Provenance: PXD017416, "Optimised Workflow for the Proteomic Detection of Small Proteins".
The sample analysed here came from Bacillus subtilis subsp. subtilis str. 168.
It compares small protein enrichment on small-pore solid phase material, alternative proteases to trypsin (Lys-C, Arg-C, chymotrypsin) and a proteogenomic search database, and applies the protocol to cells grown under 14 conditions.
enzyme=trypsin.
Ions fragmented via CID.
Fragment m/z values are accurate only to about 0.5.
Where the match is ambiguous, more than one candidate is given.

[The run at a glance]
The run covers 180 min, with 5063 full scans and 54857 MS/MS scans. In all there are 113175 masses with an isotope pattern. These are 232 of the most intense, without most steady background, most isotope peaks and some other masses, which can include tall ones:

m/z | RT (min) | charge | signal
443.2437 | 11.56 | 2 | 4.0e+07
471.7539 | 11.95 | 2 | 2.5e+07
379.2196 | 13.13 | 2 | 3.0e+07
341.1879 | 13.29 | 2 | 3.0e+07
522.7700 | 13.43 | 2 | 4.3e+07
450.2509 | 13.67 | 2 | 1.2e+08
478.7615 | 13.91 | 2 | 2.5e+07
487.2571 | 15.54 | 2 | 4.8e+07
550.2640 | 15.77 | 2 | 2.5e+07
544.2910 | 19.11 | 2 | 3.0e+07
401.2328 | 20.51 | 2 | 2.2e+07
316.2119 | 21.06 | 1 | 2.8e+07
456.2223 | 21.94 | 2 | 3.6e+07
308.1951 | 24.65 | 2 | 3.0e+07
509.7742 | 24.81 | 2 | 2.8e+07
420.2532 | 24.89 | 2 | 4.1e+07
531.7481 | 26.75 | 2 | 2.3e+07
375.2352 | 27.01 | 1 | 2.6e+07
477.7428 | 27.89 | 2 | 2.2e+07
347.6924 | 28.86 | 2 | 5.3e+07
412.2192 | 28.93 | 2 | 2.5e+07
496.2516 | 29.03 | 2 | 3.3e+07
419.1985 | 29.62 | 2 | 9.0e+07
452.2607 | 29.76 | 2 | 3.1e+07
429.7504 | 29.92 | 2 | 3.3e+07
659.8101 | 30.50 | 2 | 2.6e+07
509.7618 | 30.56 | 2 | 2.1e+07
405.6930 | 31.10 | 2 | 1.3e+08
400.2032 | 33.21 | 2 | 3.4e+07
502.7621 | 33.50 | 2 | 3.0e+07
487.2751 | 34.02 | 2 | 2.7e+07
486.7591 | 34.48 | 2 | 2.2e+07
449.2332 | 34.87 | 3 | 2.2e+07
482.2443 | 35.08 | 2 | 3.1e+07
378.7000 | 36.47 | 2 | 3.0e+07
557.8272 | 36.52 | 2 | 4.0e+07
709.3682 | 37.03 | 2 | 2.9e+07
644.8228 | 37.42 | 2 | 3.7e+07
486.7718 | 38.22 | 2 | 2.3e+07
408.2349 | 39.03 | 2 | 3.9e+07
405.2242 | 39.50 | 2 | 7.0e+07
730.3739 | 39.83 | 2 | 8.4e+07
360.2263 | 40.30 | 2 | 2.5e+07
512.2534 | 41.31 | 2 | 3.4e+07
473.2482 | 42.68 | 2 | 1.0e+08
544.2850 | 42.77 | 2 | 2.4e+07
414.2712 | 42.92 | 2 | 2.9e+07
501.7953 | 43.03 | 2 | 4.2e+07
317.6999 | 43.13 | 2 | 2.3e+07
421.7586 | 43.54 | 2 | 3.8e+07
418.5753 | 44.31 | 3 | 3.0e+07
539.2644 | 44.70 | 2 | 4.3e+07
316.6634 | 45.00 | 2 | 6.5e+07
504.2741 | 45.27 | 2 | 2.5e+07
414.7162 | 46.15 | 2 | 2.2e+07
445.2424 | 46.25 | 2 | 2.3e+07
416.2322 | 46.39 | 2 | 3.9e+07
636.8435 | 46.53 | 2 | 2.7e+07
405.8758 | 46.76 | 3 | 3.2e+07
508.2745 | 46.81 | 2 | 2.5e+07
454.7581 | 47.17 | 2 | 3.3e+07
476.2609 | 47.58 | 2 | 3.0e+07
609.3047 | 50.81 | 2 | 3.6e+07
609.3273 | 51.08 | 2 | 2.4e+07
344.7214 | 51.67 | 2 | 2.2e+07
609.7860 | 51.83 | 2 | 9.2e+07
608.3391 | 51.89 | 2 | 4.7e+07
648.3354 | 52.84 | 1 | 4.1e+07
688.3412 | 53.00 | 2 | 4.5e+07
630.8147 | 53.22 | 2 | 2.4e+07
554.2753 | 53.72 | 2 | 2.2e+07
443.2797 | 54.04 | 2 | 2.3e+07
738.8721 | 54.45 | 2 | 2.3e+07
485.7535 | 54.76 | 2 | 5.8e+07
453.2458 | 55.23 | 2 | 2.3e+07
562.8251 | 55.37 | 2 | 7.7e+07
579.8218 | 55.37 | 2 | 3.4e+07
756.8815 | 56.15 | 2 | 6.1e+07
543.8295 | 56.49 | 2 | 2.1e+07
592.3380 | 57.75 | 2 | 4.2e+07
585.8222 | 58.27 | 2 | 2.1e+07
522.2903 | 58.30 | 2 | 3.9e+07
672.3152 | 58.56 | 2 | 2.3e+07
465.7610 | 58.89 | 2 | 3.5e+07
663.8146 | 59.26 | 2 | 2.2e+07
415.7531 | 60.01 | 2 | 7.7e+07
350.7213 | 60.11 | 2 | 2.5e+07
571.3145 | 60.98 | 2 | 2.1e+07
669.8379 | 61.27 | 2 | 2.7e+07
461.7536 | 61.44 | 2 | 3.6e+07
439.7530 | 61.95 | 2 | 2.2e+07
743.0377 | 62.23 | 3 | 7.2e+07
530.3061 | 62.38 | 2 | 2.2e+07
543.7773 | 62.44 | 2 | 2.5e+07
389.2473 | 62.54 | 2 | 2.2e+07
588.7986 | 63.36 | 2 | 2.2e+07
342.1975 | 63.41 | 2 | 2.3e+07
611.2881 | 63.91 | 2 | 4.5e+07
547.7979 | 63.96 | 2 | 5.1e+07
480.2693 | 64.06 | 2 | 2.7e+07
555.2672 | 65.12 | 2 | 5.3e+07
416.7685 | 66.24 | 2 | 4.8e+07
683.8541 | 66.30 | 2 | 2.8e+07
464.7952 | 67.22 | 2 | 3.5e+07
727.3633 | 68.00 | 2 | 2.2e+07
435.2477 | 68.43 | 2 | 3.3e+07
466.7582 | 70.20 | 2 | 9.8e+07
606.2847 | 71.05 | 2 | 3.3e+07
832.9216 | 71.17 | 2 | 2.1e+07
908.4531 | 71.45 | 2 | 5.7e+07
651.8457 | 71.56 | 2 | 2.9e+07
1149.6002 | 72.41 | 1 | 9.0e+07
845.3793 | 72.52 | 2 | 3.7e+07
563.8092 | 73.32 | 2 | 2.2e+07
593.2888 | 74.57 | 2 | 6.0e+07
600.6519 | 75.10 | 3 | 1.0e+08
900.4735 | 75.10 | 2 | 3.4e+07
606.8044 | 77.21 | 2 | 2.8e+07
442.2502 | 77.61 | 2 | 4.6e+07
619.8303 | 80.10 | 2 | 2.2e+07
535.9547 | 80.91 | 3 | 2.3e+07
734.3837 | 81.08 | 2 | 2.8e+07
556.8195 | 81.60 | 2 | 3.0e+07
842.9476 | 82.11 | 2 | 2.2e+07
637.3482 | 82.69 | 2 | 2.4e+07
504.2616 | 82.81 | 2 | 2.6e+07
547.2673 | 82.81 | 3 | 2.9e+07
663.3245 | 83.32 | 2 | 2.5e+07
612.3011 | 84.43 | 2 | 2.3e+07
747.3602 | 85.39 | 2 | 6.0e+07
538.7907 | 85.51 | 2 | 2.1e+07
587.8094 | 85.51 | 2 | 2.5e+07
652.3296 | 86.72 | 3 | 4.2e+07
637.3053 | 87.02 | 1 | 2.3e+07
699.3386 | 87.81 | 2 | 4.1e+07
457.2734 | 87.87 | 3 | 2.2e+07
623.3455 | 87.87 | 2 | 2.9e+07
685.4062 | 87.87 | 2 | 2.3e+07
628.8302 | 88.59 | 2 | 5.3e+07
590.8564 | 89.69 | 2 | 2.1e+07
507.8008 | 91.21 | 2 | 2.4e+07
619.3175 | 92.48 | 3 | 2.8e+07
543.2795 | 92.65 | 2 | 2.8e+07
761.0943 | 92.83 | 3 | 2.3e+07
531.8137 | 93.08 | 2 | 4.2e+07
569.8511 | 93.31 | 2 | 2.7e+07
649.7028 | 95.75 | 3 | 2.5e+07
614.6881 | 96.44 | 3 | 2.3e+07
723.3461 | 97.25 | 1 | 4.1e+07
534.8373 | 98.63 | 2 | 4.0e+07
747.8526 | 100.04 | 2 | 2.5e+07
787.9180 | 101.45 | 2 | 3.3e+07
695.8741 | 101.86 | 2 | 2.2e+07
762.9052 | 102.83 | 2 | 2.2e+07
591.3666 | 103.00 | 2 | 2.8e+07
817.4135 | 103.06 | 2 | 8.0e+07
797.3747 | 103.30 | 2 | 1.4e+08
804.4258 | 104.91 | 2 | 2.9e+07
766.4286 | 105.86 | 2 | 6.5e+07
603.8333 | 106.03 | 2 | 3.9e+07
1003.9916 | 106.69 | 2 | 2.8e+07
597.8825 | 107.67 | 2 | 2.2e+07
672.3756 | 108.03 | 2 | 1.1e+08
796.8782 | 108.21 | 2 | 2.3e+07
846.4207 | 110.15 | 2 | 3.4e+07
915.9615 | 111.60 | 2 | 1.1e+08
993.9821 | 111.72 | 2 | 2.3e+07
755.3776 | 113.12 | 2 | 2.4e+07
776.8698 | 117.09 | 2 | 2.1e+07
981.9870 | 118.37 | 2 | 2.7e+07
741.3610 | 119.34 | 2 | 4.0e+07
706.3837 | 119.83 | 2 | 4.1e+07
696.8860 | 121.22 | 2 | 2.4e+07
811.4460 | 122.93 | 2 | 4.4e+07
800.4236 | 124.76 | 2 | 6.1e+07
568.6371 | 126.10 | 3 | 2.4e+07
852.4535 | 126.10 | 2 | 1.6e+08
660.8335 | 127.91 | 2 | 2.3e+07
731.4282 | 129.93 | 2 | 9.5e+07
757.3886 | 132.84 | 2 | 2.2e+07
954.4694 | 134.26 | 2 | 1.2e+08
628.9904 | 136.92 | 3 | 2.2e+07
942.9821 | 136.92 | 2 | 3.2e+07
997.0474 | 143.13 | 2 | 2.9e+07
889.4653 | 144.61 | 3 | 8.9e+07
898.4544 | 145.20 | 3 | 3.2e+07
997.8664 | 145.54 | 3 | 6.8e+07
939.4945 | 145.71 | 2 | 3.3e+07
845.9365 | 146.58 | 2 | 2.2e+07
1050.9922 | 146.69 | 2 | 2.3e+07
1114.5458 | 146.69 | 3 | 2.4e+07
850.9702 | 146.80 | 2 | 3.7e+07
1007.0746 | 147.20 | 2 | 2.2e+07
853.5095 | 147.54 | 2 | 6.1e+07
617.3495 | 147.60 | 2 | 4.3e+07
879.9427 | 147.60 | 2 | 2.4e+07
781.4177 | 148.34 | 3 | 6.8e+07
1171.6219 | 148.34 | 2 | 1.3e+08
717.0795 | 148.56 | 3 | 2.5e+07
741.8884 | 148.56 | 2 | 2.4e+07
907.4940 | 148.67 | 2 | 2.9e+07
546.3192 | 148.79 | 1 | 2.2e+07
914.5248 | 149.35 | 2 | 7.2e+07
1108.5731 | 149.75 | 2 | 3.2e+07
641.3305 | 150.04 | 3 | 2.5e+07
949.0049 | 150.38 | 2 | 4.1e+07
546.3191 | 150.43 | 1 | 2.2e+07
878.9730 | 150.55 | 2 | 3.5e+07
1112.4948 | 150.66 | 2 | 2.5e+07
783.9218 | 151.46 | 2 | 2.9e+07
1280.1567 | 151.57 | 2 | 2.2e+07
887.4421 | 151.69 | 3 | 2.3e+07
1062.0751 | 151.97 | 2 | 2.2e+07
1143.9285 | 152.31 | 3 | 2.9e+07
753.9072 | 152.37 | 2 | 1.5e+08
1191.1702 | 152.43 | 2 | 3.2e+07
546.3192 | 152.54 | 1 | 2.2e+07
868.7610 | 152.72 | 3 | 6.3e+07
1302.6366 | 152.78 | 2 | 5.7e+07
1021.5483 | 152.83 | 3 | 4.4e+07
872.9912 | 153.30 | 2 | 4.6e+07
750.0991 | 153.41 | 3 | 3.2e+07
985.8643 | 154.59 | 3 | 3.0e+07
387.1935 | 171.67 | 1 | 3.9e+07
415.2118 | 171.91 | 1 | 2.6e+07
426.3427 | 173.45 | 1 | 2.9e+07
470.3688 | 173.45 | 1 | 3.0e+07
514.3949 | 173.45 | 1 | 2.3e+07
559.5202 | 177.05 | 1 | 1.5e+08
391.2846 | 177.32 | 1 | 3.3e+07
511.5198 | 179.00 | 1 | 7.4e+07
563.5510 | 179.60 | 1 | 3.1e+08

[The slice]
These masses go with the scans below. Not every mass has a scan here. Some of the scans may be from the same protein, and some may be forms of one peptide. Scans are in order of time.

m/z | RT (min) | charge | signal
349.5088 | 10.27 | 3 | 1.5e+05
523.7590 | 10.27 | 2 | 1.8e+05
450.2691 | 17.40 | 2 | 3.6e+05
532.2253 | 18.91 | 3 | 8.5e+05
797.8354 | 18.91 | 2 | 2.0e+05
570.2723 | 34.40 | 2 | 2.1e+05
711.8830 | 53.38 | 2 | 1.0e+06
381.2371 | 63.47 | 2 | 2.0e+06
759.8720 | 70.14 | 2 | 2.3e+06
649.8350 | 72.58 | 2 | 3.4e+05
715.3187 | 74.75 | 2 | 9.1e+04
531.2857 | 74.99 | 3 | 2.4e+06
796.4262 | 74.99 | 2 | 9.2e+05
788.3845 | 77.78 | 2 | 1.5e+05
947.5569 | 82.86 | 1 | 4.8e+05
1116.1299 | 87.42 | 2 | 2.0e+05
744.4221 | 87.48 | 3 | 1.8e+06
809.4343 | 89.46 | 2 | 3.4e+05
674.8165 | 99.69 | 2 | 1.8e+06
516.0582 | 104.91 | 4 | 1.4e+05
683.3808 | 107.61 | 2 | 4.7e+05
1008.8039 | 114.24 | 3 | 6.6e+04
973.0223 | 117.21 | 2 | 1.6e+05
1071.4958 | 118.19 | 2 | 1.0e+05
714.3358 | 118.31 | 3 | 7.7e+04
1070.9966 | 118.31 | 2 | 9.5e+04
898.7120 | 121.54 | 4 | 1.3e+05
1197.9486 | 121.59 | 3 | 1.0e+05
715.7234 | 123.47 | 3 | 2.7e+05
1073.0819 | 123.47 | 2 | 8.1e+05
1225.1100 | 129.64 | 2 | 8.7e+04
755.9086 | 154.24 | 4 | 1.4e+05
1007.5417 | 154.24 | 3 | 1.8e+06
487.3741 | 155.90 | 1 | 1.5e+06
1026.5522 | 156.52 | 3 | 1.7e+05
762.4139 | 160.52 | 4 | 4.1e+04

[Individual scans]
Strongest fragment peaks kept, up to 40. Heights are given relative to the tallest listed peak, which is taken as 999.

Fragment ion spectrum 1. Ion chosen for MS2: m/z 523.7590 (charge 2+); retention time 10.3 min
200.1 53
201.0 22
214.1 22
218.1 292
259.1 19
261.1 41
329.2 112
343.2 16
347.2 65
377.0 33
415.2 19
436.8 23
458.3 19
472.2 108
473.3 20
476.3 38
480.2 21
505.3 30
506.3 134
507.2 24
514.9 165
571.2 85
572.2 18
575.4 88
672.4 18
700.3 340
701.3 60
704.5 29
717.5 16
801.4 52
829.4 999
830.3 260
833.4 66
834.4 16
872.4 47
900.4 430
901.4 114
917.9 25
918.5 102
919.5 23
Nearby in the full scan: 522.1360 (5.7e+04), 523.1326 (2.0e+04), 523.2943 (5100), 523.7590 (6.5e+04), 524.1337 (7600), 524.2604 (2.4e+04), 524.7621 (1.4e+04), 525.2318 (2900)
Fragment annotation: y2 +AK at 218.1 | y3 +E at 347.2 | y4 +E at 476.3 | y5 +V at 575.4 | y6 +E at 704.5 | y7 +E at 833.4 | b2 +GR at 214.1 | b3 +E at 343.2 | b4 +E at 472.2 | b5 +V at 571.2 | b6 +E at 700.3 | b7 +E at 829.4 | b8 +A at 900.4 | y2-H2O at 200.1 | y3-H2O at 329.2 | a7 at 801.4 | a8 at 872.4 | p-H2O++ at 514.9 | b4 iso1 at 473.3 | b5 iso1 at 572.2 | b6 iso1 at 701.3 | b7 iso1 at 830.3 | y7 iso1 at 834.4 | b8 iso1 at 901.4
Match: GREEVEEAK
Confidence: high, 99%

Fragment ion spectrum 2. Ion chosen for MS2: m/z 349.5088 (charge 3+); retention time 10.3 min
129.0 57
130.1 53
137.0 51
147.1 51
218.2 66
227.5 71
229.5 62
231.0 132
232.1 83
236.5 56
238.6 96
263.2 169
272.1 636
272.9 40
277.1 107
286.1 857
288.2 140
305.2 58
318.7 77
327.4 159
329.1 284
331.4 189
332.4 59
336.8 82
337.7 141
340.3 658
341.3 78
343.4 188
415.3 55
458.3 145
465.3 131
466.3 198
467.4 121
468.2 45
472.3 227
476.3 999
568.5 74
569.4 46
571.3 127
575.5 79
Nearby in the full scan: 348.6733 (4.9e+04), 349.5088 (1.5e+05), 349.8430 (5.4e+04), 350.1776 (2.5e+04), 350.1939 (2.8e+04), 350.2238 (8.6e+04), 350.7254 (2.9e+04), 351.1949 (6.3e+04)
Same neutral mass as scan 1, in a different charge state and at about the same time. The peaks in common include that scan's b4, b5, y2, y4 and y5.
Fragment annotation: y1 +K at 147.1 | y2 +A at 218.2 | y4 +EE at 476.3 | y4++ at 238.6 | y5 +V at 575.5 | y5++ at 288.2 | b4 at 472.3 | b5 +V at 571.3 | b5++ at 286.1 | b7++ +EE at 415.3 | y4-H2O at 458.3
Match: GREEVEEAK
Confidence: high, 99%

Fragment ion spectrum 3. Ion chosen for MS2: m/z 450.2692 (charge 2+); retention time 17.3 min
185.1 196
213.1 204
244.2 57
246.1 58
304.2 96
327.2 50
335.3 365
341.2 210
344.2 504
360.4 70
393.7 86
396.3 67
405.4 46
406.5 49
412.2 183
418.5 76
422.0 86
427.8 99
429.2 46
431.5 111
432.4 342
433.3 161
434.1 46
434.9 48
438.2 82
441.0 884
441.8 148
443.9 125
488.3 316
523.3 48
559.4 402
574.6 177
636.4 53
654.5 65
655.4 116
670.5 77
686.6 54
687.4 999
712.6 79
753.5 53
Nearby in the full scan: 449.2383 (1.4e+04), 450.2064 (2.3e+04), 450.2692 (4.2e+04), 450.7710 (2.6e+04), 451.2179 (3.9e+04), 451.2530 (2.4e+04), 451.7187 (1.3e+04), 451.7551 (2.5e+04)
Fragment annotation: y2 +VK at 246.1 | y3 +N at 360.4 | y4 +A at 431.5 | y5 +G at 488.3 | y6 +A at 559.4 | y7 +Q at 687.4 | y7++ at 344.2 | y8++ +V at 393.7 | b2 +LV at 213.1 | b3 +Q at 341.2 | b4 +A at 412.2 | b7 +GAN at 654.5 | b8 +V at 753.5 | y7-NH3 at 670.5 | b6-NH3 at 523.3 | b7-H2O at 636.4 | a2 at 185.1 | p-H2O++ at 441.0
Match: LVQAGANVK
Confidence: high, 99%

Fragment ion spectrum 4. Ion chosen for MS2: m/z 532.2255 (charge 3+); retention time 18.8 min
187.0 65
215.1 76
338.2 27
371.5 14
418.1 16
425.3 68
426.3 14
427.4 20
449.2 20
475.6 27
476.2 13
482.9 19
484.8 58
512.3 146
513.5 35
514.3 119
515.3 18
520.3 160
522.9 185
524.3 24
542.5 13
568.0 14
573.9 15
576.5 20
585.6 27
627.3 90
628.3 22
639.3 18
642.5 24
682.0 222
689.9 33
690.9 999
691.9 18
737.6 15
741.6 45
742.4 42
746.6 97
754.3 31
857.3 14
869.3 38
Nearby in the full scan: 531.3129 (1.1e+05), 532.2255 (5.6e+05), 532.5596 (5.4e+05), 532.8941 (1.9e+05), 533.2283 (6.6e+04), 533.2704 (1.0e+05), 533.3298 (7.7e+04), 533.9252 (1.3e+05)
Fragment annotation: y2 +YR at 338.2 | y3 +S at 425.3 | y4 +S at 512.3 | y5 +D at 627.3 | y11++ at 642.5 | y12++ +P at 690.9 | y13++ +T at 741.6 | b2 +LT at 215.1 | b9++ at 484.8 | y12-H2O++ at 682.0 | y3 iso1 at 426.3 | y4 iso1 at 513.5 | y5 iso1 at 628.3
Match: LTPHSSDDDDSSYR
Confidence: high, 99%

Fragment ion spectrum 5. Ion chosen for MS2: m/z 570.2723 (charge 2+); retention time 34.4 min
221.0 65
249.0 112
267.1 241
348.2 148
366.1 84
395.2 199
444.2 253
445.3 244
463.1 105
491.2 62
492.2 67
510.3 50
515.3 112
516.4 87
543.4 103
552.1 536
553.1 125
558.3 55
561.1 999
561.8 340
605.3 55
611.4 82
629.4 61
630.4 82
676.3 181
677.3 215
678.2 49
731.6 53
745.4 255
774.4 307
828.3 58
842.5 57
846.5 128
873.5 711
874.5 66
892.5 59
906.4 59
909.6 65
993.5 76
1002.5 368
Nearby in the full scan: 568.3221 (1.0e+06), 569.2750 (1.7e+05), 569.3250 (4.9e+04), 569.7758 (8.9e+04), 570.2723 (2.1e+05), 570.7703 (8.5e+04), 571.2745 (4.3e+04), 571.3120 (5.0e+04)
Fragment annotation: y3 +TFK at 395.2 | y4 +D at 510.3 | y5 +T at 611.4 | y6 +Y at 774.4 | y7 +V at 873.5 | y8 +E at 1002.5 | b2 +HE at 267.1 | b3 +V at 366.1 | b5 +YT at 630.4 | b6 +D at 745.4 | b7 +T at 846.5 | b8 +F at 993.5 | y4-H2O at 492.2 | b2-H2O at 249.0 | b3-H2O at 348.2 | b7-H2O at 828.3 | p-H2O++ at 561.1 | y7 iso1 at 874.5
Match: HEVYTDTFK
Confidence: high, 99%

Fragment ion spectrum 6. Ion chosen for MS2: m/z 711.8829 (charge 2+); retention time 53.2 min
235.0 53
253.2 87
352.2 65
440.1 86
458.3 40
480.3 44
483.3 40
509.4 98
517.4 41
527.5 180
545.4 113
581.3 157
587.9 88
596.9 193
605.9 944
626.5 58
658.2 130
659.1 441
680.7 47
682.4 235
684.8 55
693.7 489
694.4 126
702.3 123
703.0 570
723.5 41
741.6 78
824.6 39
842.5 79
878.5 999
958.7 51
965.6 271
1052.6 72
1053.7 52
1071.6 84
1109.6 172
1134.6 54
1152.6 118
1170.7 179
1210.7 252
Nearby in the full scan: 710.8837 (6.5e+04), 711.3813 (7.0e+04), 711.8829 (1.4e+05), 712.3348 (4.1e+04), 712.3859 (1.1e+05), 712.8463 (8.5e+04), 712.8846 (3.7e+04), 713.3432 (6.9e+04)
Fragment annotation: y2 +PH at 253.2 | y3 +V at 352.2 | y4 +Q at 480.3 | y5 +T at 581.3 | y6 +T at 682.4 | y8 +PV at 878.5 | y8++ at 440.1 | y9 +S at 965.6 | y9++ at 483.3 | y10 +S at 1052.6 | y11 +G at 1109.6 | y12 +T at 1210.7 | y12++ at 605.9 | b5 at 458.3 | b6 +S at 545.4 | b8 +PV at 741.6 | b9 +T at 842.5 | b11 +TQ at 1071.6 | b12 +V at 1170.7 | y12-H2O++ at 596.9 | b8-H2O at 723.5 | b9-H2O at 824.6 | b12-H2O at 1152.6 | a6 at 517.4 | p-H2O++ at 703.0
Match: IVTGSSPVTTQVPH
Confidence: high, 99%

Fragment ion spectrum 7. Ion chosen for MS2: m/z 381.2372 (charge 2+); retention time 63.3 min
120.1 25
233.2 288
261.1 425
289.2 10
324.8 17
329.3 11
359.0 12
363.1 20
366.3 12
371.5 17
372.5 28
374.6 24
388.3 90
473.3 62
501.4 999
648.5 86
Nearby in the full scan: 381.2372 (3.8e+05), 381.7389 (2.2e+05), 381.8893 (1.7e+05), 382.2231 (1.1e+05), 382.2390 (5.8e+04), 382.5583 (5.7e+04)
Fragment annotation: y5 at 501.4 | b2 +FL at 261.1 | a2 at 233.2 | p-H2O++ at 372.5
Match: FLGGIVR
Confidence: low, 50%

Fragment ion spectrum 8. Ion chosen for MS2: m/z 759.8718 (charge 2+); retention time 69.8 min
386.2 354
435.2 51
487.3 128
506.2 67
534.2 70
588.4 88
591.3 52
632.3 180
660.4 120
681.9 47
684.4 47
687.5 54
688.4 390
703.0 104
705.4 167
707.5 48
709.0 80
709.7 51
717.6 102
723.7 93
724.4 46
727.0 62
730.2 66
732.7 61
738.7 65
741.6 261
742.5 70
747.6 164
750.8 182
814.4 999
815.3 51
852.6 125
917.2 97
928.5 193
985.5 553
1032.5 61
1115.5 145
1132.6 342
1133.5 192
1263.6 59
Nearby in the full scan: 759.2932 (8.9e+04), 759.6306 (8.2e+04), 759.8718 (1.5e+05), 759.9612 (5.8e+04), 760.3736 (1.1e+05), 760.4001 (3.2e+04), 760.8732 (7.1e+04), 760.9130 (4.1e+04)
Fragment annotation: y4 at 386.2 | y5 +T at 487.3 | y6 +T at 588.4 | y8 +PE at 814.4 | y9 +N at 928.5 | y10 +G at 985.5 | y11 +F at 1132.6 | y12 +M at 1263.6 | y12++ at 632.3 | y13++ +V at 681.9 | b5 at 534.2 | b6 +G at 591.3 | b7 +N at 705.4 | b10 +PET at 1032.5 | b7-H2O at 687.5 | b7-NH3 at 688.4 | a5 at 506.2 | b11-H2O or y11-NH3 at 1115.5 | p-H2O++ at 750.8 | y8 iso1 at 815.3
Match: VGVMFGNPETTPGGR
Confidence: high, 99%

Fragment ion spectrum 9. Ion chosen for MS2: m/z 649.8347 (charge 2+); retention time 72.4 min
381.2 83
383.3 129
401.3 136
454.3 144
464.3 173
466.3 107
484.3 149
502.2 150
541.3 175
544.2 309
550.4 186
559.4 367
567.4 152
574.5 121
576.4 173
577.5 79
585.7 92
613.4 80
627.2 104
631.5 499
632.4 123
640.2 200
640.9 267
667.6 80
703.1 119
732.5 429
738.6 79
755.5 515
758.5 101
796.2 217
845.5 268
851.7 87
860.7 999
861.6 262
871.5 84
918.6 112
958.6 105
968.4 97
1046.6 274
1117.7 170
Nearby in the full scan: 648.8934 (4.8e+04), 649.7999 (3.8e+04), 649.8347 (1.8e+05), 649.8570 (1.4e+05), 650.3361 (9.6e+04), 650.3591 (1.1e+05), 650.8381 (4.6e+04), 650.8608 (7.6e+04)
Fragment annotation: y3 +QAY at 381.2 | y4 +Y at 544.2 | y6 +LT at 758.5 | y7 +L at 871.5 | y8 +P at 968.4 | b5 at 541.3 | b7 +LT at 755.5 | b8 +Y at 918.6 | b9 +Q at 1046.6 | b10 +A at 1117.7 | b10++ at 559.4 | b7-NH3 at 738.6 | p-H2O++ at 640.9
Match: KSDPLLTYQAY
Confidence: high, 99%

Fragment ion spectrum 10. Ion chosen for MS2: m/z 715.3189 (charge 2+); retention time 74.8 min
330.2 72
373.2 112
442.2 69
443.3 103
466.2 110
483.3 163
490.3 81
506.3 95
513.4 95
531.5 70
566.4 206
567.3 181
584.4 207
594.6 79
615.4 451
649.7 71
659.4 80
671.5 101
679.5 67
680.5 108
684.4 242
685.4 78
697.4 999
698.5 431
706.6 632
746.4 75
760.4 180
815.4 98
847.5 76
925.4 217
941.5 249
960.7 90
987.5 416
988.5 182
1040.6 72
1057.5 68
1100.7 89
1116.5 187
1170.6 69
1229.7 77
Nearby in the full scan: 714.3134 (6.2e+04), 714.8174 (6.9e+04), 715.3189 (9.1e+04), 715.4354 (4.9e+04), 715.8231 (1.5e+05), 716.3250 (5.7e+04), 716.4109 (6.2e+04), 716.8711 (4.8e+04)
Fragment annotation: y7 at 684.4 | y8 +M at 815.4 | y10 +GD at 987.5 | y11 +E at 1116.5 | y12 +I at 1229.7 | b4 at 443.3 | b7 +GDM at 746.4 | b5-NH3 at 483.3 | b6 or y12++ at 615.4 | p-H2O++ at 706.6 | y7 iso1 at 685.4 | y10 iso1 at 988.5
Match: AEIEGDMGDSHVGL
Confidence: high, 99%

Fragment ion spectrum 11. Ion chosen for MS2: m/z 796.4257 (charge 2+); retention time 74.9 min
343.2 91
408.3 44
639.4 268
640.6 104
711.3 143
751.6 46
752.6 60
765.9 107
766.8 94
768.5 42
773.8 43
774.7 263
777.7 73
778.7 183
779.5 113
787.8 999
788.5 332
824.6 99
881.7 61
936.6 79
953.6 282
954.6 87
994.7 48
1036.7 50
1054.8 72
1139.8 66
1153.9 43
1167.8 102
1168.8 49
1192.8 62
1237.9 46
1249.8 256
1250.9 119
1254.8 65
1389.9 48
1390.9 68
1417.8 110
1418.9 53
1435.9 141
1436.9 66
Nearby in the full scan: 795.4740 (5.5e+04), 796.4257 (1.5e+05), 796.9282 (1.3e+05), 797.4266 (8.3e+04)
Fragment annotation: y5 at 639.4 | y6 +E at 768.5 | y7 +I at 881.7 | y8 +L at 994.7 | y10 +PT at 1192.8 | y11 +G at 1249.8 | y13 +GE at 1435.9 | b3 +RGE at 343.2 | b8 at 824.6 | b9 +E at 953.6 | b10 +T at 1054.8 | b11 +I at 1167.8 | b12 +S at 1254.8 | b13 +Y at 1417.8 | y3-NH3 at 408.3 | y6-NH3 at 751.6 | b9-NH3 at 936.6 | b10-H2O at 1036.7 | b12-NH3 at 1237.9 | a11 at 1139.8 | p-H2O++ at 787.8 | y5 iso1 at 640.6 | b9 iso1 at 954.6 | b11 iso1 at 1168.8 | y11 iso1 at 1250.9 | y13 iso1 at 1436.9
Match: RGEGPTLIETISYR
Confidence: high, 99%

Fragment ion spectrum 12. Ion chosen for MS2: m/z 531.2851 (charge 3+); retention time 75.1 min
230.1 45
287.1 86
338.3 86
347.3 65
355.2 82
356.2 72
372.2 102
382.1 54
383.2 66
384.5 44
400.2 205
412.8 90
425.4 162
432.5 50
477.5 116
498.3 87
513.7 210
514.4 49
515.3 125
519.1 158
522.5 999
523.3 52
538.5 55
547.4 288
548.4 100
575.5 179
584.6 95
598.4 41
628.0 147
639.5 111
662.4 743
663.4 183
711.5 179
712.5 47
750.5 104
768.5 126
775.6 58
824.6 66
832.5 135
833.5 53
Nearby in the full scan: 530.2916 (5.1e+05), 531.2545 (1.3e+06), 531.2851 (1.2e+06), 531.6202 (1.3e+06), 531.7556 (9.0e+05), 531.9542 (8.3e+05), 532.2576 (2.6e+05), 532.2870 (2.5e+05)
The same neutral mass as scan 11, at another charge and at about the same time. Shared peaks include scan 11's b8, y5 and y6.
Fragment annotation: y2 +YR at 338.3 | y3 +S at 425.4 | y4 +I at 538.5 | y5 +T at 639.5 | y6 +E at 768.5 | b4 at 400.2 | b6 +PT at 598.4 | b7 +L at 711.5 | b8 +I at 824.6 | b8++ at 412.8 | b9++ +E at 477.5 | b11++ +TI at 584.6 | b12++ +S at 628.0 | y6-H2O at 750.5 | y7-H2O++ at 432.5 | b4-NH3 at 383.2 | b7-H2O++ at 347.3 | b10-H2O++ at 519.1 | b11-H2O++ at 575.5 | b7 iso1 at 712.5
Match: RGEGPTLIETISYR
Confidence: high, 99%

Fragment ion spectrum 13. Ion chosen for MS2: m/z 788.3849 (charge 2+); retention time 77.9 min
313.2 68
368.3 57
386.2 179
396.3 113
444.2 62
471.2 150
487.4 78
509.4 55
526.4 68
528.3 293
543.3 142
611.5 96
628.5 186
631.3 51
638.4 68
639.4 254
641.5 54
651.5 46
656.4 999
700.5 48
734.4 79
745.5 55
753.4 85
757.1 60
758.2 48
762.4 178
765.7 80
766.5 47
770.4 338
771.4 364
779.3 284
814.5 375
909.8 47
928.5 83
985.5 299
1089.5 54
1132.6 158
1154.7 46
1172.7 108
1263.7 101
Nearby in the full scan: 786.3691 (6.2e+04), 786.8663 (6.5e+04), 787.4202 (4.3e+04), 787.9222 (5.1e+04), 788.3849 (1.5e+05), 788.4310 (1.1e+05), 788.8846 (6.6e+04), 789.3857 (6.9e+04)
Against scan 8, this peptide measures about 57.03 Da heavier. The peaks in common include scan 8's y4, y5, y8, y9, y10, y11 and y12. Moved by the same mass: that scan's b7 to 762.4, b10 to 1089.5.
Fragment annotation: y4 at 386.2 | y5 +T at 487.4 | y8 +PET at 814.5 | y9 +N at 928.5 | y10 +G at 985.5 | y11 +F at 1132.6 | y12 +M at 1263.7 | b3 +[+57.0215]-VGV at 313.2 | b4 +M at 444.2 | b7 +FGN at 762.4 | b10 +PET at 1089.5 | y4-H2O at 368.3 | y7-NH3 at 700.5 | b6-NH3 at 631.3 | b7-NH3 at 745.5 | b11-H2O at 1172.7 | a7 at 734.4 | p-H2O++ at 779.3
Match: [+57.0215]-VGVMFGNPETTPGGR
Confidence: medium, 65%

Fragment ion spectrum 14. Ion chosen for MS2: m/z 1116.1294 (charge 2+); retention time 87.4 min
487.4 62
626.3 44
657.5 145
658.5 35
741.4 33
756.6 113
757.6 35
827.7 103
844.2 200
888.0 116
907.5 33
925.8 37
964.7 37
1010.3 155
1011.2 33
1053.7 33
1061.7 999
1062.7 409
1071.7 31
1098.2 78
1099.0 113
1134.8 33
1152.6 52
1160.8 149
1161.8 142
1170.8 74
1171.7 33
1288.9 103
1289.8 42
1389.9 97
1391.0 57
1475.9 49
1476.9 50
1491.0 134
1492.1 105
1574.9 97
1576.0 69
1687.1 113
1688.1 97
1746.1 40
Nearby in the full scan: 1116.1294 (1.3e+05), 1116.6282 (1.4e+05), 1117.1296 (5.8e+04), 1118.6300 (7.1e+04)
Relative to scan 6, this peptide measures about 808.49 Da heavier. The peaks in common include scan 6's b8, b11 and b12. Shifted by that mass: that scan's y2 to 1061.7 (y11 here), y3 to 1160.8 (y12 here), y4 to 1288.9 (y13 here), y5 to 1389.9 (y14 here), y6 to 1491.0 (y15 here).
Fragment annotation: y5 at 487.4 | y7 +GI at 657.5 | y8 +V at 756.6 | y9 +A at 827.7 | y10 +H at 964.7 | y11 +P at 1061.7 | y12 +V at 1160.8 | y13 +Q at 1288.9 | y14 +T at 1389.9 | y15 +T at 1491.0 | y17 +PV at 1687.1 | y17++ at 844.2 | y18++ +S at 888.0 | y21++ +TGS at 1010.3 | b8 at 741.4 | b11 +TTQ at 1071.7 | b12 +V at 1170.8 | b15 +PHA at 1475.9 | b16 +V at 1574.9 | b11-H2O at 1053.7 | y7 iso1 at 658.5 | y8 iso1 at 757.6 | y11 iso1 at 1062.7 | b12 iso1 at 1171.7 | y13 iso1 at 1289.8 | y14 iso1 at 1391.0 | b15 iso1 at 1476.9 | y15 iso1 at 1492.1 | b16 iso1 at 1576.0 | y17 iso1 at 1688.1
Match: IVTGSSPVTTQVPHAVGIALAGR
Confidence: high, 99%

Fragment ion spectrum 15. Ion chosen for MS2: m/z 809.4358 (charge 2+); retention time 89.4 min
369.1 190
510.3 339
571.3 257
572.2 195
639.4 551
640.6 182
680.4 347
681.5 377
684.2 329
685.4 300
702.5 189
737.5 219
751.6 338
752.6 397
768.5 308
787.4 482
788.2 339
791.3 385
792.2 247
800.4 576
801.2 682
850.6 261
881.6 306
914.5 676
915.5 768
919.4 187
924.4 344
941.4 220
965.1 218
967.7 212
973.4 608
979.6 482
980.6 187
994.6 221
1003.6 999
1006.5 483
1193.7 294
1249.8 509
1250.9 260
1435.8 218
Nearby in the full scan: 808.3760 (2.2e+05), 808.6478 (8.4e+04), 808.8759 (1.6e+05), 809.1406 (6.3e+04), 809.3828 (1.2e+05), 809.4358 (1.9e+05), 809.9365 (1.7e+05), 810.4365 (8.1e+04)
Against scan 11, this peptide measures about 26.02 Da heavier. Shared peaks include scan 11's y5, y6, y7, y8, y11 and y13. Shifted by that mass: that scan's b3 to 369.1, b8 to 850.6, b9 to 979.6, b11 to 1193.7.
Fragment annotation: y5 at 639.4 | y6 +E at 768.5 | y7 +I at 881.6 | y8 +L at 994.6 | y11 +GPT at 1249.8 | y13 +GE at 1435.8 | b3 +[+26.0157]-RGE at 369.1 | b7 at 737.5 | b8 +I at 850.6 | b9 +E at 979.6 | b11 +TI at 1193.7 | p-H2O++ at 800.4 | y5 iso1 at 640.6 | b9 iso1 at 980.6 | y11 iso1 at 1250.9
Match: [+26.0157]-RGEGPTLIETISYR
Confidence: medium, 75%

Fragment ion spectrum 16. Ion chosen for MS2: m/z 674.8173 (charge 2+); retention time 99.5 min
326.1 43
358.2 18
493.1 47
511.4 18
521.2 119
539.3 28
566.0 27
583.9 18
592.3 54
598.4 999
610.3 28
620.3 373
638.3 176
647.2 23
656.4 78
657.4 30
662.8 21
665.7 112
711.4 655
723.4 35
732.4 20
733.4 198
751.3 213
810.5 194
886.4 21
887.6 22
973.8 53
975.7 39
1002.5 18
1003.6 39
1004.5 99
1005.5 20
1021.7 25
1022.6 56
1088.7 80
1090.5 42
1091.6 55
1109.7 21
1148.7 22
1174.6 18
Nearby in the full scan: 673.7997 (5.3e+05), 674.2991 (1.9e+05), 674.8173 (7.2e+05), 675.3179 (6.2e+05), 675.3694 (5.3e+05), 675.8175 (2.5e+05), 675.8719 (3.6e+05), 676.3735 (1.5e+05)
Fragment annotation: y4 at 598.4 | y5 +L at 711.4 | y6 +V at 810.5 | y8 +DY at 1088.7 | b4 at 539.3 | b5 +V at 638.3 | b6 +L at 751.3 | b9 +PYY at 1174.6 | b3-H2O at 358.2 | b4-H2O at 521.2 | b5-H2O at 620.3 | b6-H2O at 733.4 | a6 at 723.4 | p-H2O++ at 665.7
Match: EMDYVLPYYR
Confidence: high, 99%

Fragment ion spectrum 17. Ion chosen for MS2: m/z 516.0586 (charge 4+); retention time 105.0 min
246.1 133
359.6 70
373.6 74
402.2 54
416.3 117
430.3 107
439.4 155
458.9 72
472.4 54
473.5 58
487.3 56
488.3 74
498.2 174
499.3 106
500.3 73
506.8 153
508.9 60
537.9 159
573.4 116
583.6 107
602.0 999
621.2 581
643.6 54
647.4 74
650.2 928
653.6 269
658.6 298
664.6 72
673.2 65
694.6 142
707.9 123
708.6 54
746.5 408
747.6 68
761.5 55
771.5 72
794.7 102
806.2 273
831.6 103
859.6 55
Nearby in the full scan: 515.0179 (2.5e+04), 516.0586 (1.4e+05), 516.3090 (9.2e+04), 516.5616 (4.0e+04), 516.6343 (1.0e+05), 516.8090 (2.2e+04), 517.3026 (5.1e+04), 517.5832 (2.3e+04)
Fragment annotation: y2 +VK at 246.1 | y5 +FID at 621.2 | y7 +PL at 831.6 | y7++ at 416.3 | y9++ +GK at 508.9 | y10++ +E at 573.4 | y11++ +G at 602.0 | y12++ +L at 658.6 | y12+++ at 439.4 | y13++ +V at 707.9 | y13+++ at 472.4 | y15++ +PV at 806.2 | y15+++ at 537.9 | y16+++ +H at 583.6 | y18+++ +SI at 650.2 | b6 at 647.4 | b7 +V at 746.5 | b8 +L at 859.6 | b8++ at 430.3 | b9++ +G at 458.9 | b13++ at 664.6 | b15++ +LF at 794.7 | b7 iso1 at 747.6
Match: LSIHPVVLGEGKPLFIDVK
Confidence: high, 99%

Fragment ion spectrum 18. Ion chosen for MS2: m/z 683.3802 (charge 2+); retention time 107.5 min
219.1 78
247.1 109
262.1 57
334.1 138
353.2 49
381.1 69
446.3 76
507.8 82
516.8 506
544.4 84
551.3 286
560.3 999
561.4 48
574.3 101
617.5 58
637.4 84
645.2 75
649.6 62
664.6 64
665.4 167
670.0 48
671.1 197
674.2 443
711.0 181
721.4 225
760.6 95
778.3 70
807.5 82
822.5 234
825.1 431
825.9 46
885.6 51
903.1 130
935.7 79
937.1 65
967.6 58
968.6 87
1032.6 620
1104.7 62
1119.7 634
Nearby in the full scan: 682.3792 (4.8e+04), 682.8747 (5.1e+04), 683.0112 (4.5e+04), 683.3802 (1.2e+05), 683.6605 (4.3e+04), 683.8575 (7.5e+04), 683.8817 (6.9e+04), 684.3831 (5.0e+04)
Fragment annotation: y2 +SR at 262.1 | y4 +AL at 446.3 | y5 +Q at 574.3 | y6 +F at 721.4 | y7 +T at 822.5 | y8 +L at 935.7 | y9 +P at 1032.6 | y9++ at 516.8 | y10 +S at 1119.7 | y10++ at 560.3 | b2 +FV at 247.1 | b3 +S at 334.1 | b5 +PL at 544.4 | b10 at 1104.7 | y9-H2O++ at 507.8 | y10-H2O++ at 551.3 | a2 at 219.1 | a6 at 617.5 | p-H2O++ at 674.2
Match: FVSPLTFQALSR
Confidence: high, 99%

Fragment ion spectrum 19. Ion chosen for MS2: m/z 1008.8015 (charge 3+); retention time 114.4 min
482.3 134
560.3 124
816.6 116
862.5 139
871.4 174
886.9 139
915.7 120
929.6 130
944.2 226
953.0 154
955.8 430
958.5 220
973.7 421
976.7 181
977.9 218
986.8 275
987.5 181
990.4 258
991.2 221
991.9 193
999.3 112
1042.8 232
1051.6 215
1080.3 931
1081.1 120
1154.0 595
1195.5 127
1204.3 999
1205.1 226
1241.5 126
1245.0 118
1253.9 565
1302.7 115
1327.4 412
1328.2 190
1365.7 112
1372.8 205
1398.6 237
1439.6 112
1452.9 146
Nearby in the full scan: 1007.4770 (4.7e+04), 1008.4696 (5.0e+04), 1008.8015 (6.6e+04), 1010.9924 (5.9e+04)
Fragment annotation: y19++ at 987.5 | y21++ +GE at 1080.3 | y22++ +F at 1154.0 | y23++ +T at 1204.3 | y24++ +V at 1253.9 | y25++ +F at 1327.4 | y27++ +AA at 1398.6 | b10 at 1051.6 | b12 +GS at 1195.5 | b19++ at 991.2 | b28++ at 1439.6 | y17++ or y9 at 915.7
Match: DIAAFVTFGEGSSNQGDFHEGAN[+0.9840]FAAVHK
Confidence: low, 55%
Close rivals: DIAAFVTFGEGSSN[+0.9840]QGDFHEGANFAAVHK (very low, 15%)
The fragments leave the site open.

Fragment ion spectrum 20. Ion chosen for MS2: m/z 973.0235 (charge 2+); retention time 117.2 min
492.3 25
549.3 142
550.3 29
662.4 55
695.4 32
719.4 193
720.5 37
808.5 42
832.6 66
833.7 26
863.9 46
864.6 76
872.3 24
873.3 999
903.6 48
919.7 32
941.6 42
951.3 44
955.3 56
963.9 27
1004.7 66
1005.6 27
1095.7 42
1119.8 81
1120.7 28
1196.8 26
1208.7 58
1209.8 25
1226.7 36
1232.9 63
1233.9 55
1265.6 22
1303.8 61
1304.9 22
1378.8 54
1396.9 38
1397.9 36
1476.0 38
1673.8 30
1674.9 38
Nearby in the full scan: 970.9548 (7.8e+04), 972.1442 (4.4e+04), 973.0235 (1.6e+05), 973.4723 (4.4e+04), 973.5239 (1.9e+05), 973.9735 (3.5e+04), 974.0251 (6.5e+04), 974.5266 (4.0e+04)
Fragment annotation: y4 at 492.3 | y5 +G at 549.3 | y6 +I at 662.4 | y7 +G at 719.4 | y8 +L at 832.6 | y9 +A at 903.6 | y10 +T at 1004.7 | y11 +D at 1119.8 | y12 +L at 1232.9 | y13 +A at 1303.8 | y18++ at 873.3 | b10 at 941.6 | b13 +TAL at 1226.7 | b15 +GI at 1396.9 | b18 +GGY at 1673.8 | b8-H2O at 695.4 | b9-H2O at 808.5 | b12-H2O at 1095.7 | b13-H2O at 1208.7 | b15-H2O at 1378.8 | y5 iso1 at 550.3 | y7 iso1 at 720.5 | y8 iso1 at 833.7 | y10 iso1 at 1005.6 | y11 iso1 at 1120.7 | b13-H2O iso1 at 1209.8 | y12 iso1 at 1233.9 | y13 iso1 at 1304.9 | b15 iso1 at 1397.9
Match: TVPSGSLALDTALGIGGYPR
Confidence: high, 99%

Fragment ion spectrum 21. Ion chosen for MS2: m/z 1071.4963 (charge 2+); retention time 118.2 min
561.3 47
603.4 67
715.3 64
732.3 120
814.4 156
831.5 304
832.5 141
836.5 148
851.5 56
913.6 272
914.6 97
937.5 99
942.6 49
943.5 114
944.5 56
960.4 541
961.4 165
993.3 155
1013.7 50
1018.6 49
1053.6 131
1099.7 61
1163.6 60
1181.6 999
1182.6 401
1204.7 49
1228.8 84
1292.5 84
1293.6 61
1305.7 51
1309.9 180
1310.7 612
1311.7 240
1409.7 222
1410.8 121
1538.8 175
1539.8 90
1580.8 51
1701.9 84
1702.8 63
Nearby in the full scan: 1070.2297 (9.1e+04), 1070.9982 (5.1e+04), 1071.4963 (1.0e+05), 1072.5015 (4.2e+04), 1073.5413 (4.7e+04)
Fragment annotation: y5 at 561.3 | y7 +FQ at 836.5 | y8 +T at 937.5 | y10 +PF at 1181.6 | y11 +E at 1310.7 | y12 +V at 1409.7 | y13 +E at 1538.8 | y14 +Y at 1701.9 | y14++ at 851.5 | y17++ +PLN at 1013.7 | b5 at 603.4 | b6 +E at 732.3 | b7 +V at 831.5 | b8 +E at 960.4 | b10 +PF at 1204.7 | b11 +T at 1305.7 | b13 +FQ at 1580.8 | y10-H2O at 1163.6 | b6-NH3 at 715.3 | b7-NH3 at 814.4 | b8-H2O at 942.6 | b8-NH3 at 943.5 | b7 iso1 at 832.5 | b8-NH3 iso1 at 944.5 | b8 iso1 at 961.4 | y10 iso1 at 1182.6 | y11 iso1 at 1311.7 | y12 iso1 at 1410.8 | y13 iso1 at 1539.8 | y14 iso1 at 1702.8
Match: DPLNYEVEPFTFQNQDGK as its M+1 isotope
Confidence: high, 99%

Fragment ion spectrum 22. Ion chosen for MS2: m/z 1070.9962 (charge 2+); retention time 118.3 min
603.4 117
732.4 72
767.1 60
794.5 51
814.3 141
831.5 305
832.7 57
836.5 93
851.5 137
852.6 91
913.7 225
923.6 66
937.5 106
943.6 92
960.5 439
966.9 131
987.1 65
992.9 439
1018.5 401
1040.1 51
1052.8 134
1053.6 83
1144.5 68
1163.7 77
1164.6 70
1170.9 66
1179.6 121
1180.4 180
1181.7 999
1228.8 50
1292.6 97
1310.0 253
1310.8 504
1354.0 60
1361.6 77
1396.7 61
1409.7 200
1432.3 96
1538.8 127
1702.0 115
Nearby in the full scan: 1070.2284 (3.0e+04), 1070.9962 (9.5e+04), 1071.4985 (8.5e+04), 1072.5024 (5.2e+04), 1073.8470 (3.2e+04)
Fragment annotation: y7 at 836.5 | y8 +T at 937.5 | y10 +PF at 1181.7 | y11 +E at 1310.8 | y12 +V at 1409.7 | y13 +E at 1538.8 | y14 +Y at 1702.0 | y14++ at 851.5 | b5 at 603.4 | b6 +E at 732.4 | b7 +V at 831.5 | b8 +E at 960.5 | y10-H2O at 1163.7 | y11-H2O at 1292.6 | b7-NH3 at 814.3 | b8-NH3 at 943.6 | b7 iso1 at 832.7
Match: DPLNYEVEPFTFQNQDGK
Confidence: fairly high, 90%

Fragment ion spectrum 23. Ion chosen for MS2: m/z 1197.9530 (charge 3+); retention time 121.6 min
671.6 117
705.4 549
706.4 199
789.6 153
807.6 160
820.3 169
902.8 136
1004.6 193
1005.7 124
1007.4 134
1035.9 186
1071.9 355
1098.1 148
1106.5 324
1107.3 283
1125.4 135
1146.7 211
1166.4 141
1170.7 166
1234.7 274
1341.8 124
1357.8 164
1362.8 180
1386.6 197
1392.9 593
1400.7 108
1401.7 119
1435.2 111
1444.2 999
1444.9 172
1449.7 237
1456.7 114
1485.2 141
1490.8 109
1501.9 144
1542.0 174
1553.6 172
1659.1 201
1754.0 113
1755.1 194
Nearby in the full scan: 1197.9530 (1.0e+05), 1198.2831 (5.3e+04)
Fragment annotation: y6 at 705.4 | y7 +D at 820.3 | y9 +AL at 1004.6 | y12 +AEH at 1341.8 | y12++ at 671.6 | y13 +D at 1456.7 | y25++ at 1357.8 | y26++ +A at 1392.9 | y27++ +I at 1449.7 | y28++ +A at 1485.2 | b8 at 807.6 | b10 +AE at 1007.4 | b11 +V at 1106.5 | b12 +Q at 1234.7 | b27++ at 1386.6 | b28++ +D at 1444.2 | y22-H2O++ at 1170.7 | b8-H2O at 789.6 | y6 iso1 at 706.4 | y9 iso1 at 1005.7
Match: TTVALHAIAEVQEKGGQAAFIDAEHALDPVYAQK
Confidence: fairly high, 90%

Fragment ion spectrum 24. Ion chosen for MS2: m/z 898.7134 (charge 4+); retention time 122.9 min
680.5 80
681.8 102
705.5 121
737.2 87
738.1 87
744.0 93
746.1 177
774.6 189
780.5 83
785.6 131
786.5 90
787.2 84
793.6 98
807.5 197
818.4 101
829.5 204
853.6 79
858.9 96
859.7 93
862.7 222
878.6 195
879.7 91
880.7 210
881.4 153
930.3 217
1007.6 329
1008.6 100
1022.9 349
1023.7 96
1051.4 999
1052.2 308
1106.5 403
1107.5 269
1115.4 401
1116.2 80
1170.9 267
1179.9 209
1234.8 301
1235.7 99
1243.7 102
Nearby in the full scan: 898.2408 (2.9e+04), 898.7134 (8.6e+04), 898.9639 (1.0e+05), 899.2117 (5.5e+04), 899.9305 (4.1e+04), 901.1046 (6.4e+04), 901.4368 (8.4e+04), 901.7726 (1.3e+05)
Fragment annotation: y6 at 705.5 | y14++ at 785.6 | y17++ +AAF at 930.3 | y19++ +GQ at 1022.9 | y20++ +G at 1051.4 | y21++ +Q at 1115.4 | b8 at 807.5 | b9 +A at 878.6 | b10 +E at 1007.6 | b12 +VQ at 1234.8 | b14++ +QQ at 746.1 | b15++ +G at 774.6 | b32+++ or b11 at 1106.5 | b9 iso1 at 879.7 | b10 iso1 at 1008.6 | b12 iso1 at 1235.7
Match: TTVALHAIAEVQQQGGQAAFIDAEHALDPVYAQK as its M+1 isotope
Confidence: low, 50%
Close rivals: TTVALHAIAEVQEKGGQAAFIDAEHALDPVYAQK (low, 40%)
The evidence is split between these peptides.

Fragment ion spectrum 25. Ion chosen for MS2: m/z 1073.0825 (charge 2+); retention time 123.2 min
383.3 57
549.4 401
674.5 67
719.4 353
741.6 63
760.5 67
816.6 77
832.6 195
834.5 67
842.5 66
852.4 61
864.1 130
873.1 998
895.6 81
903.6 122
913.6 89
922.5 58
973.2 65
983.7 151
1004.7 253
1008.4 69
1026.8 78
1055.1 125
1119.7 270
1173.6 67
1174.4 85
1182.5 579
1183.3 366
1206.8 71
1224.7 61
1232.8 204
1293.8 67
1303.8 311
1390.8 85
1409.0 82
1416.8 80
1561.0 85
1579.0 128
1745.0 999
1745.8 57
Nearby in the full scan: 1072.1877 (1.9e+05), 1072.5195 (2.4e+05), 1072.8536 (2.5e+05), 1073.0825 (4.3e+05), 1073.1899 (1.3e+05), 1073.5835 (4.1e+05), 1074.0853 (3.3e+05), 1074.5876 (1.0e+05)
Compared with scan 20, this peptide measures about 200.12 Da heavier. Shared peaks include that scan's y7, y8, y9, y10, y11, y12, y13 and y18++.
Fragment annotation: y5 at 549.4 | y7 +GI at 719.4 | y8 +L at 832.6 | y9 +A at 903.6 | y10 +T at 1004.7 | y11 +D at 1119.7 | y12 +L at 1232.8 | y13 +A at 1303.8 | y14 +L at 1416.8 | y16 +GS at 1561.0 | y18 +PS at 1745.0 | y18++ at 873.1 | y19++ +V at 922.5 | y20++ +T at 973.2 | b9 at 842.5 | b10 +A at 913.6 | b11 +L at 1026.8 | y18-H2O++ at 864.1 | b4-H2O at 383.3 | b10-H2O at 895.6 | b13-H2O at 1224.7 | b15-H2O at 1409.0 | b17-H2O at 1579.0 | y18 iso1 at 1745.8
Match: ISTVPSGSLALDTALGIGGYPR
Confidence: high, 99%

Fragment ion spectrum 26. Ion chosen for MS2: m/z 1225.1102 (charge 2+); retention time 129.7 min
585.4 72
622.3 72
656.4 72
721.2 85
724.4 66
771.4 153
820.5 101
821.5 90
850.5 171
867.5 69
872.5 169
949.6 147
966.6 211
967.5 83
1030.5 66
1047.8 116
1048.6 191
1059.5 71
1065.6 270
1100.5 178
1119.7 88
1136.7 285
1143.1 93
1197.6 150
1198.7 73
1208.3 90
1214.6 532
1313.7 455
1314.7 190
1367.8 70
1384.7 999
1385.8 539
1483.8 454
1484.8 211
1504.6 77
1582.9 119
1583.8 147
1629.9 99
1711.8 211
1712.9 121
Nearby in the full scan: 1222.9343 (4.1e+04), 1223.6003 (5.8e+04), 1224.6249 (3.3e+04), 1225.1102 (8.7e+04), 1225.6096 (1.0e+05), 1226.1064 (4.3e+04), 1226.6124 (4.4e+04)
Fragment annotation: y8 at 820.5 | y10 +Q[+0.9840]V at 1048.6 | y11 +A at 1119.7 | y14++ +QEA at 724.4 | y15 +G at 1504.6 | b15 at 1629.9 | y10-H2O at 1030.5 | b12-NH3 at 1313.7 | b13-NH3 at 1384.7 | b12-NH3 iso1 at 1314.7 | b13-NH3 iso1 at 1385.8
Match: IPFVISC[+57.0215]QGQEAAQ[+0.9840]VGAAFALDR
Confidence: very low, 35%
Close rivals: IPFVISC[+57.0215]QGQ[+0.9840]EAAQVGAAFALDR (very low, 10%)
The fragments leave the site open.

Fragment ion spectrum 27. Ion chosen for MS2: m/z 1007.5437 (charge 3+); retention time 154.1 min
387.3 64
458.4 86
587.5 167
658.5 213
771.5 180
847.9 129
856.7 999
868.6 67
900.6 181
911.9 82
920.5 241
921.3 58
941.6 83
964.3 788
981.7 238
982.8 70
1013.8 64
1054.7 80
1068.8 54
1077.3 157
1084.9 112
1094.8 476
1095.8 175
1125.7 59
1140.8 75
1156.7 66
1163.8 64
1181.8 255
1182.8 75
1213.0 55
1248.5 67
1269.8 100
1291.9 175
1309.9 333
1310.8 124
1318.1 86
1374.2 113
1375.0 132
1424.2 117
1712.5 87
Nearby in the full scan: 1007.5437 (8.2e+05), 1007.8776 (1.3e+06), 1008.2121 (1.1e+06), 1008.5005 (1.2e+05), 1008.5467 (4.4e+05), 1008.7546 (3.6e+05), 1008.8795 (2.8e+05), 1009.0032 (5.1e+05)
Fragment annotation: y3 +LVR at 387.3 | y4 +A at 458.4 | y5 +E at 587.5 | y6 +A at 658.5 | y7 +I at 771.5 | y8 +E at 900.6 | y9 +L at 1013.8 | y10 +A at 1084.9 | y11 +Q at 1213.0 | y16++ at 856.7 | y17++ +Q at 920.5 | y18++ +S at 964.3 | y20++ +LL at 1077.3 | b8 at 868.6 | b9 +L at 981.7 | b10 +L at 1094.8 | b11 +S at 1181.8 | b12 +Q at 1309.9 | b21++ at 1125.7 | b25++ at 1318.1 | b26++ +L at 1374.2 | b27++ +V at 1424.2 | b11-H2O at 1163.8 | b12-H2O at 1291.9 | b9 iso1 at 982.8 | b10 iso1 at 1095.8 | b11 iso1 at 1182.8 | b12 iso1 at 1310.8
Match: LGVNIEELLLSQPDTGEQALEIAEALVR
Confidence: high, 99%

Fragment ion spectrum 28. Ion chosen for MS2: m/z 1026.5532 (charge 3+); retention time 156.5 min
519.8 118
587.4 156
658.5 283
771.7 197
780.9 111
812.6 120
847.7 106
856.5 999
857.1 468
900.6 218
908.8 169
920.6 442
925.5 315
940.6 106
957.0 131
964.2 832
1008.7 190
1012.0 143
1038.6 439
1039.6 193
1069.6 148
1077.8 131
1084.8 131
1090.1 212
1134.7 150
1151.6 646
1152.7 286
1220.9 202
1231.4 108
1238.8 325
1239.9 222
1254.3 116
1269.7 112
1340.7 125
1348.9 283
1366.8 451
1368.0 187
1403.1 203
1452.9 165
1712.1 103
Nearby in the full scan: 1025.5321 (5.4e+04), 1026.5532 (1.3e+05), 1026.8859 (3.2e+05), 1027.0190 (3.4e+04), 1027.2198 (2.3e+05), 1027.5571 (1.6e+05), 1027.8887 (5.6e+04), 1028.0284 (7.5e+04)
Fragment annotation: y5 at 587.4 | y6 +A at 658.5 | y7 +I at 771.7 | y8 +E at 900.6 | y10 +AL at 1084.8 | y16 at 1712.1 | y16++ at 856.5 | y17++ +Q at 920.6 | y18++ +S at 964.2 | b7 at 812.6 | b8 +L at 925.5 | b9 +L at 1038.6 | b10 +L at 1151.6 | b11 +S at 1238.8 | b12 +Q at 1366.8 | b26++ at 1403.1 | y16-H2O++ at 847.7 | b10-NH3 at 1134.7 | b12-H2O at 1348.9 | b9 iso1 at 1039.6 | b10 iso1 at 1152.7 | b11 iso1 at 1239.9 | b12 iso1 at 1368.0
Match: [+57.0215]-LGVNIEELLLSQPDTGEQALEIAEALVR
Confidence: very low, 35%

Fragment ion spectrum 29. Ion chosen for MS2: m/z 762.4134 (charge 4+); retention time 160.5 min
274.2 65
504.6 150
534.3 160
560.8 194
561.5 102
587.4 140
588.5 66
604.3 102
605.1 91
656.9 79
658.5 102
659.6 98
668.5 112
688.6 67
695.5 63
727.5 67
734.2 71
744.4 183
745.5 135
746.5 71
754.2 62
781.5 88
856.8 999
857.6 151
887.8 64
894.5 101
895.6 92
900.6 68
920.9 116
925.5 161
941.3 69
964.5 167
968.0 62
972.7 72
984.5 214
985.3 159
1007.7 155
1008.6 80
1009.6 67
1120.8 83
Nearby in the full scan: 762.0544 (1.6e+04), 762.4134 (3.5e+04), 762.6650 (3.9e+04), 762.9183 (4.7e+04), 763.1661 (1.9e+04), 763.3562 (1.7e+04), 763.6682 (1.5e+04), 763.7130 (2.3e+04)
Fragment annotation: y2 +VR at 274.2 | y5 +EAL at 587.4 | y6 +A at 658.5 | y8 +EI at 900.6 | y16++ at 856.8 | y17++ +Q at 920.9 | b7 at 781.5 | b8 +L at 894.5 | b9 +L at 1007.7 | b10 +L at 1120.8 | b12++ +SQ at 668.5 | y5 iso1 at 588.5 | b9 iso1 at 1008.6
Match: [+26.0157]-LGVNIEELLLSQPDTGEQALEIAEALVR
Confidence: very low, 30%

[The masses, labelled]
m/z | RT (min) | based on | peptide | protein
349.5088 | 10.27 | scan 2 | GREEVEEAK | bfmBAA
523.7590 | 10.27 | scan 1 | GREEVEEAK | bfmBAA
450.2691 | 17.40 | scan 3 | LVQAGANVK | coaBC
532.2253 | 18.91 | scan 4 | LTPHSSDDDDSSYR | bfmBAA
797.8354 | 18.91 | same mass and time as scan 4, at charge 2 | LTPHSSDDDDSSYR | bfmBAA
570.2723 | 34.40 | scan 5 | HEVYTDTFK | coaBC
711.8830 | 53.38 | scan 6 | IVTGSSPVTTQVPH | bfmBAA
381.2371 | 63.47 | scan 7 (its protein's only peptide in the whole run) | FLGGIVR (uncertain) | spoVM, if the peptide is right (rests on one peptide)
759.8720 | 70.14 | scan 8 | VGVMFGNPETTPGGR | recA
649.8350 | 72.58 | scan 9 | KSDPLLTYQAY | bfmBAA
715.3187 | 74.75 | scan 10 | AEIEGDMGDSHVGL | recA
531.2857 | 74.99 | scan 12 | RGEGPTLIETISYR | bfmBAA
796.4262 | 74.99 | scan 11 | RGEGPTLIETISYR | bfmBAA
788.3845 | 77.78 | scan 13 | [+57.0215]-VGVMFGNPETTPGGR (uncertain) | recA, if the peptide is right
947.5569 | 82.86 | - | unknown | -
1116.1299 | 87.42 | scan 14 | IVTGSSPVTTQVPHAVGIALAGR | bfmBAA
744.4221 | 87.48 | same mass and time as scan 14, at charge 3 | IVTGSSPVTTQVPHAVGIALAGR | bfmBAA
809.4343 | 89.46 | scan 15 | [+26.0157]-RGEGPTLIETISYR (uncertain) | bfmBAA, if the peptide is right
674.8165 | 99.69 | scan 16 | EMDYVLPYYR | bfmBAA
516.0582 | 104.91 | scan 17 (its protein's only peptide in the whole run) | LSIHPVVLGEGKPLFIDVK | yyaP (rests on one peptide)
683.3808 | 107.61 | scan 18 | FVSPLTFQALSR | coaBC
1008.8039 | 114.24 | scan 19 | DIAAFVTFGEGSSNQGDFHEGAN[+0.9840]FAAVHK (uncertain) | bfmBAA, if the peptide is right
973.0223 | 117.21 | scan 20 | TVPSGSLALDTALGIGGYPR | recA
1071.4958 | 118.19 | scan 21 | DPLNYEVEPFTFQNQDGK as its M+1 isotope | ypmQ
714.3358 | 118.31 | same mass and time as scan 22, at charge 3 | DPLNYEVEPFTFQNQDGK | ypmQ
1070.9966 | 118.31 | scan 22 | DPLNYEVEPFTFQNQDGK | ypmQ
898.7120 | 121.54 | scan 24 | TTVALHAIAEVQQQGGQAAFIDAEHALDPVYAQK as its M+1 isotope (only a guess) | recA, if the peptide is right
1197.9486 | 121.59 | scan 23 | TTVALHAIAEVQEKGGQAAFIDAEHALDPVYAQK | a variant or close relative of recA
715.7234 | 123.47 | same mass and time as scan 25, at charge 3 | ISTVPSGSLALDTALGIGGYPR | recA
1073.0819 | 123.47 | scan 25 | ISTVPSGSLALDTALGIGGYPR | recA
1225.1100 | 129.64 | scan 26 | IPFVISC[+57.0215]QGQEAAQ[+0.9840]VGAAFALDR (only a guess) | bfmBAA, if the peptide is right
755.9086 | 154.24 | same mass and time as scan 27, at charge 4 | LGVNIEELLLSQPDTGEQALEIAEALVR | recA
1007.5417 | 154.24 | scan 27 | LGVNIEELLLSQPDTGEQALEIAEALVR | recA
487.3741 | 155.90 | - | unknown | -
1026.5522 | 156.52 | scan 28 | [+57.0215]-LGVNIEELLLSQPDTGEQALEIAEALVR (only a guess) | recA, if the peptide is right
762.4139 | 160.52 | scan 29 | [+26.0157]-LGVNIEELLLSQPDTGEQALEIAEALVR (only a guess) | recA, if the peptide is right

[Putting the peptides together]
- Scans 1, 2, 4, 6, 9, 11, 12, 14 and 16: 7 peptides of 2-oxoisovalerate dehydrogenase subunit alpha (bfmBAA, P37940). These scans cover residues 65-74, 118-140 and 235-282 of its 330 residues. Scans 15, 19 and 26 may belong here too.
- Scans 3, 5 and 18: 3 peptides of Coenzyme A biosynthesis bifunctional protein CoaBC (coaBC, O35033). These scans cover residues 27-35 and 45-65 of its 406 residues.
- Scans 8, 10, 20, 23, 25 and 27: 6 peptides of Protein RecA (recA, P16971) or of its close relatives. Scans 13, 24, 28 and 29 may belong here too.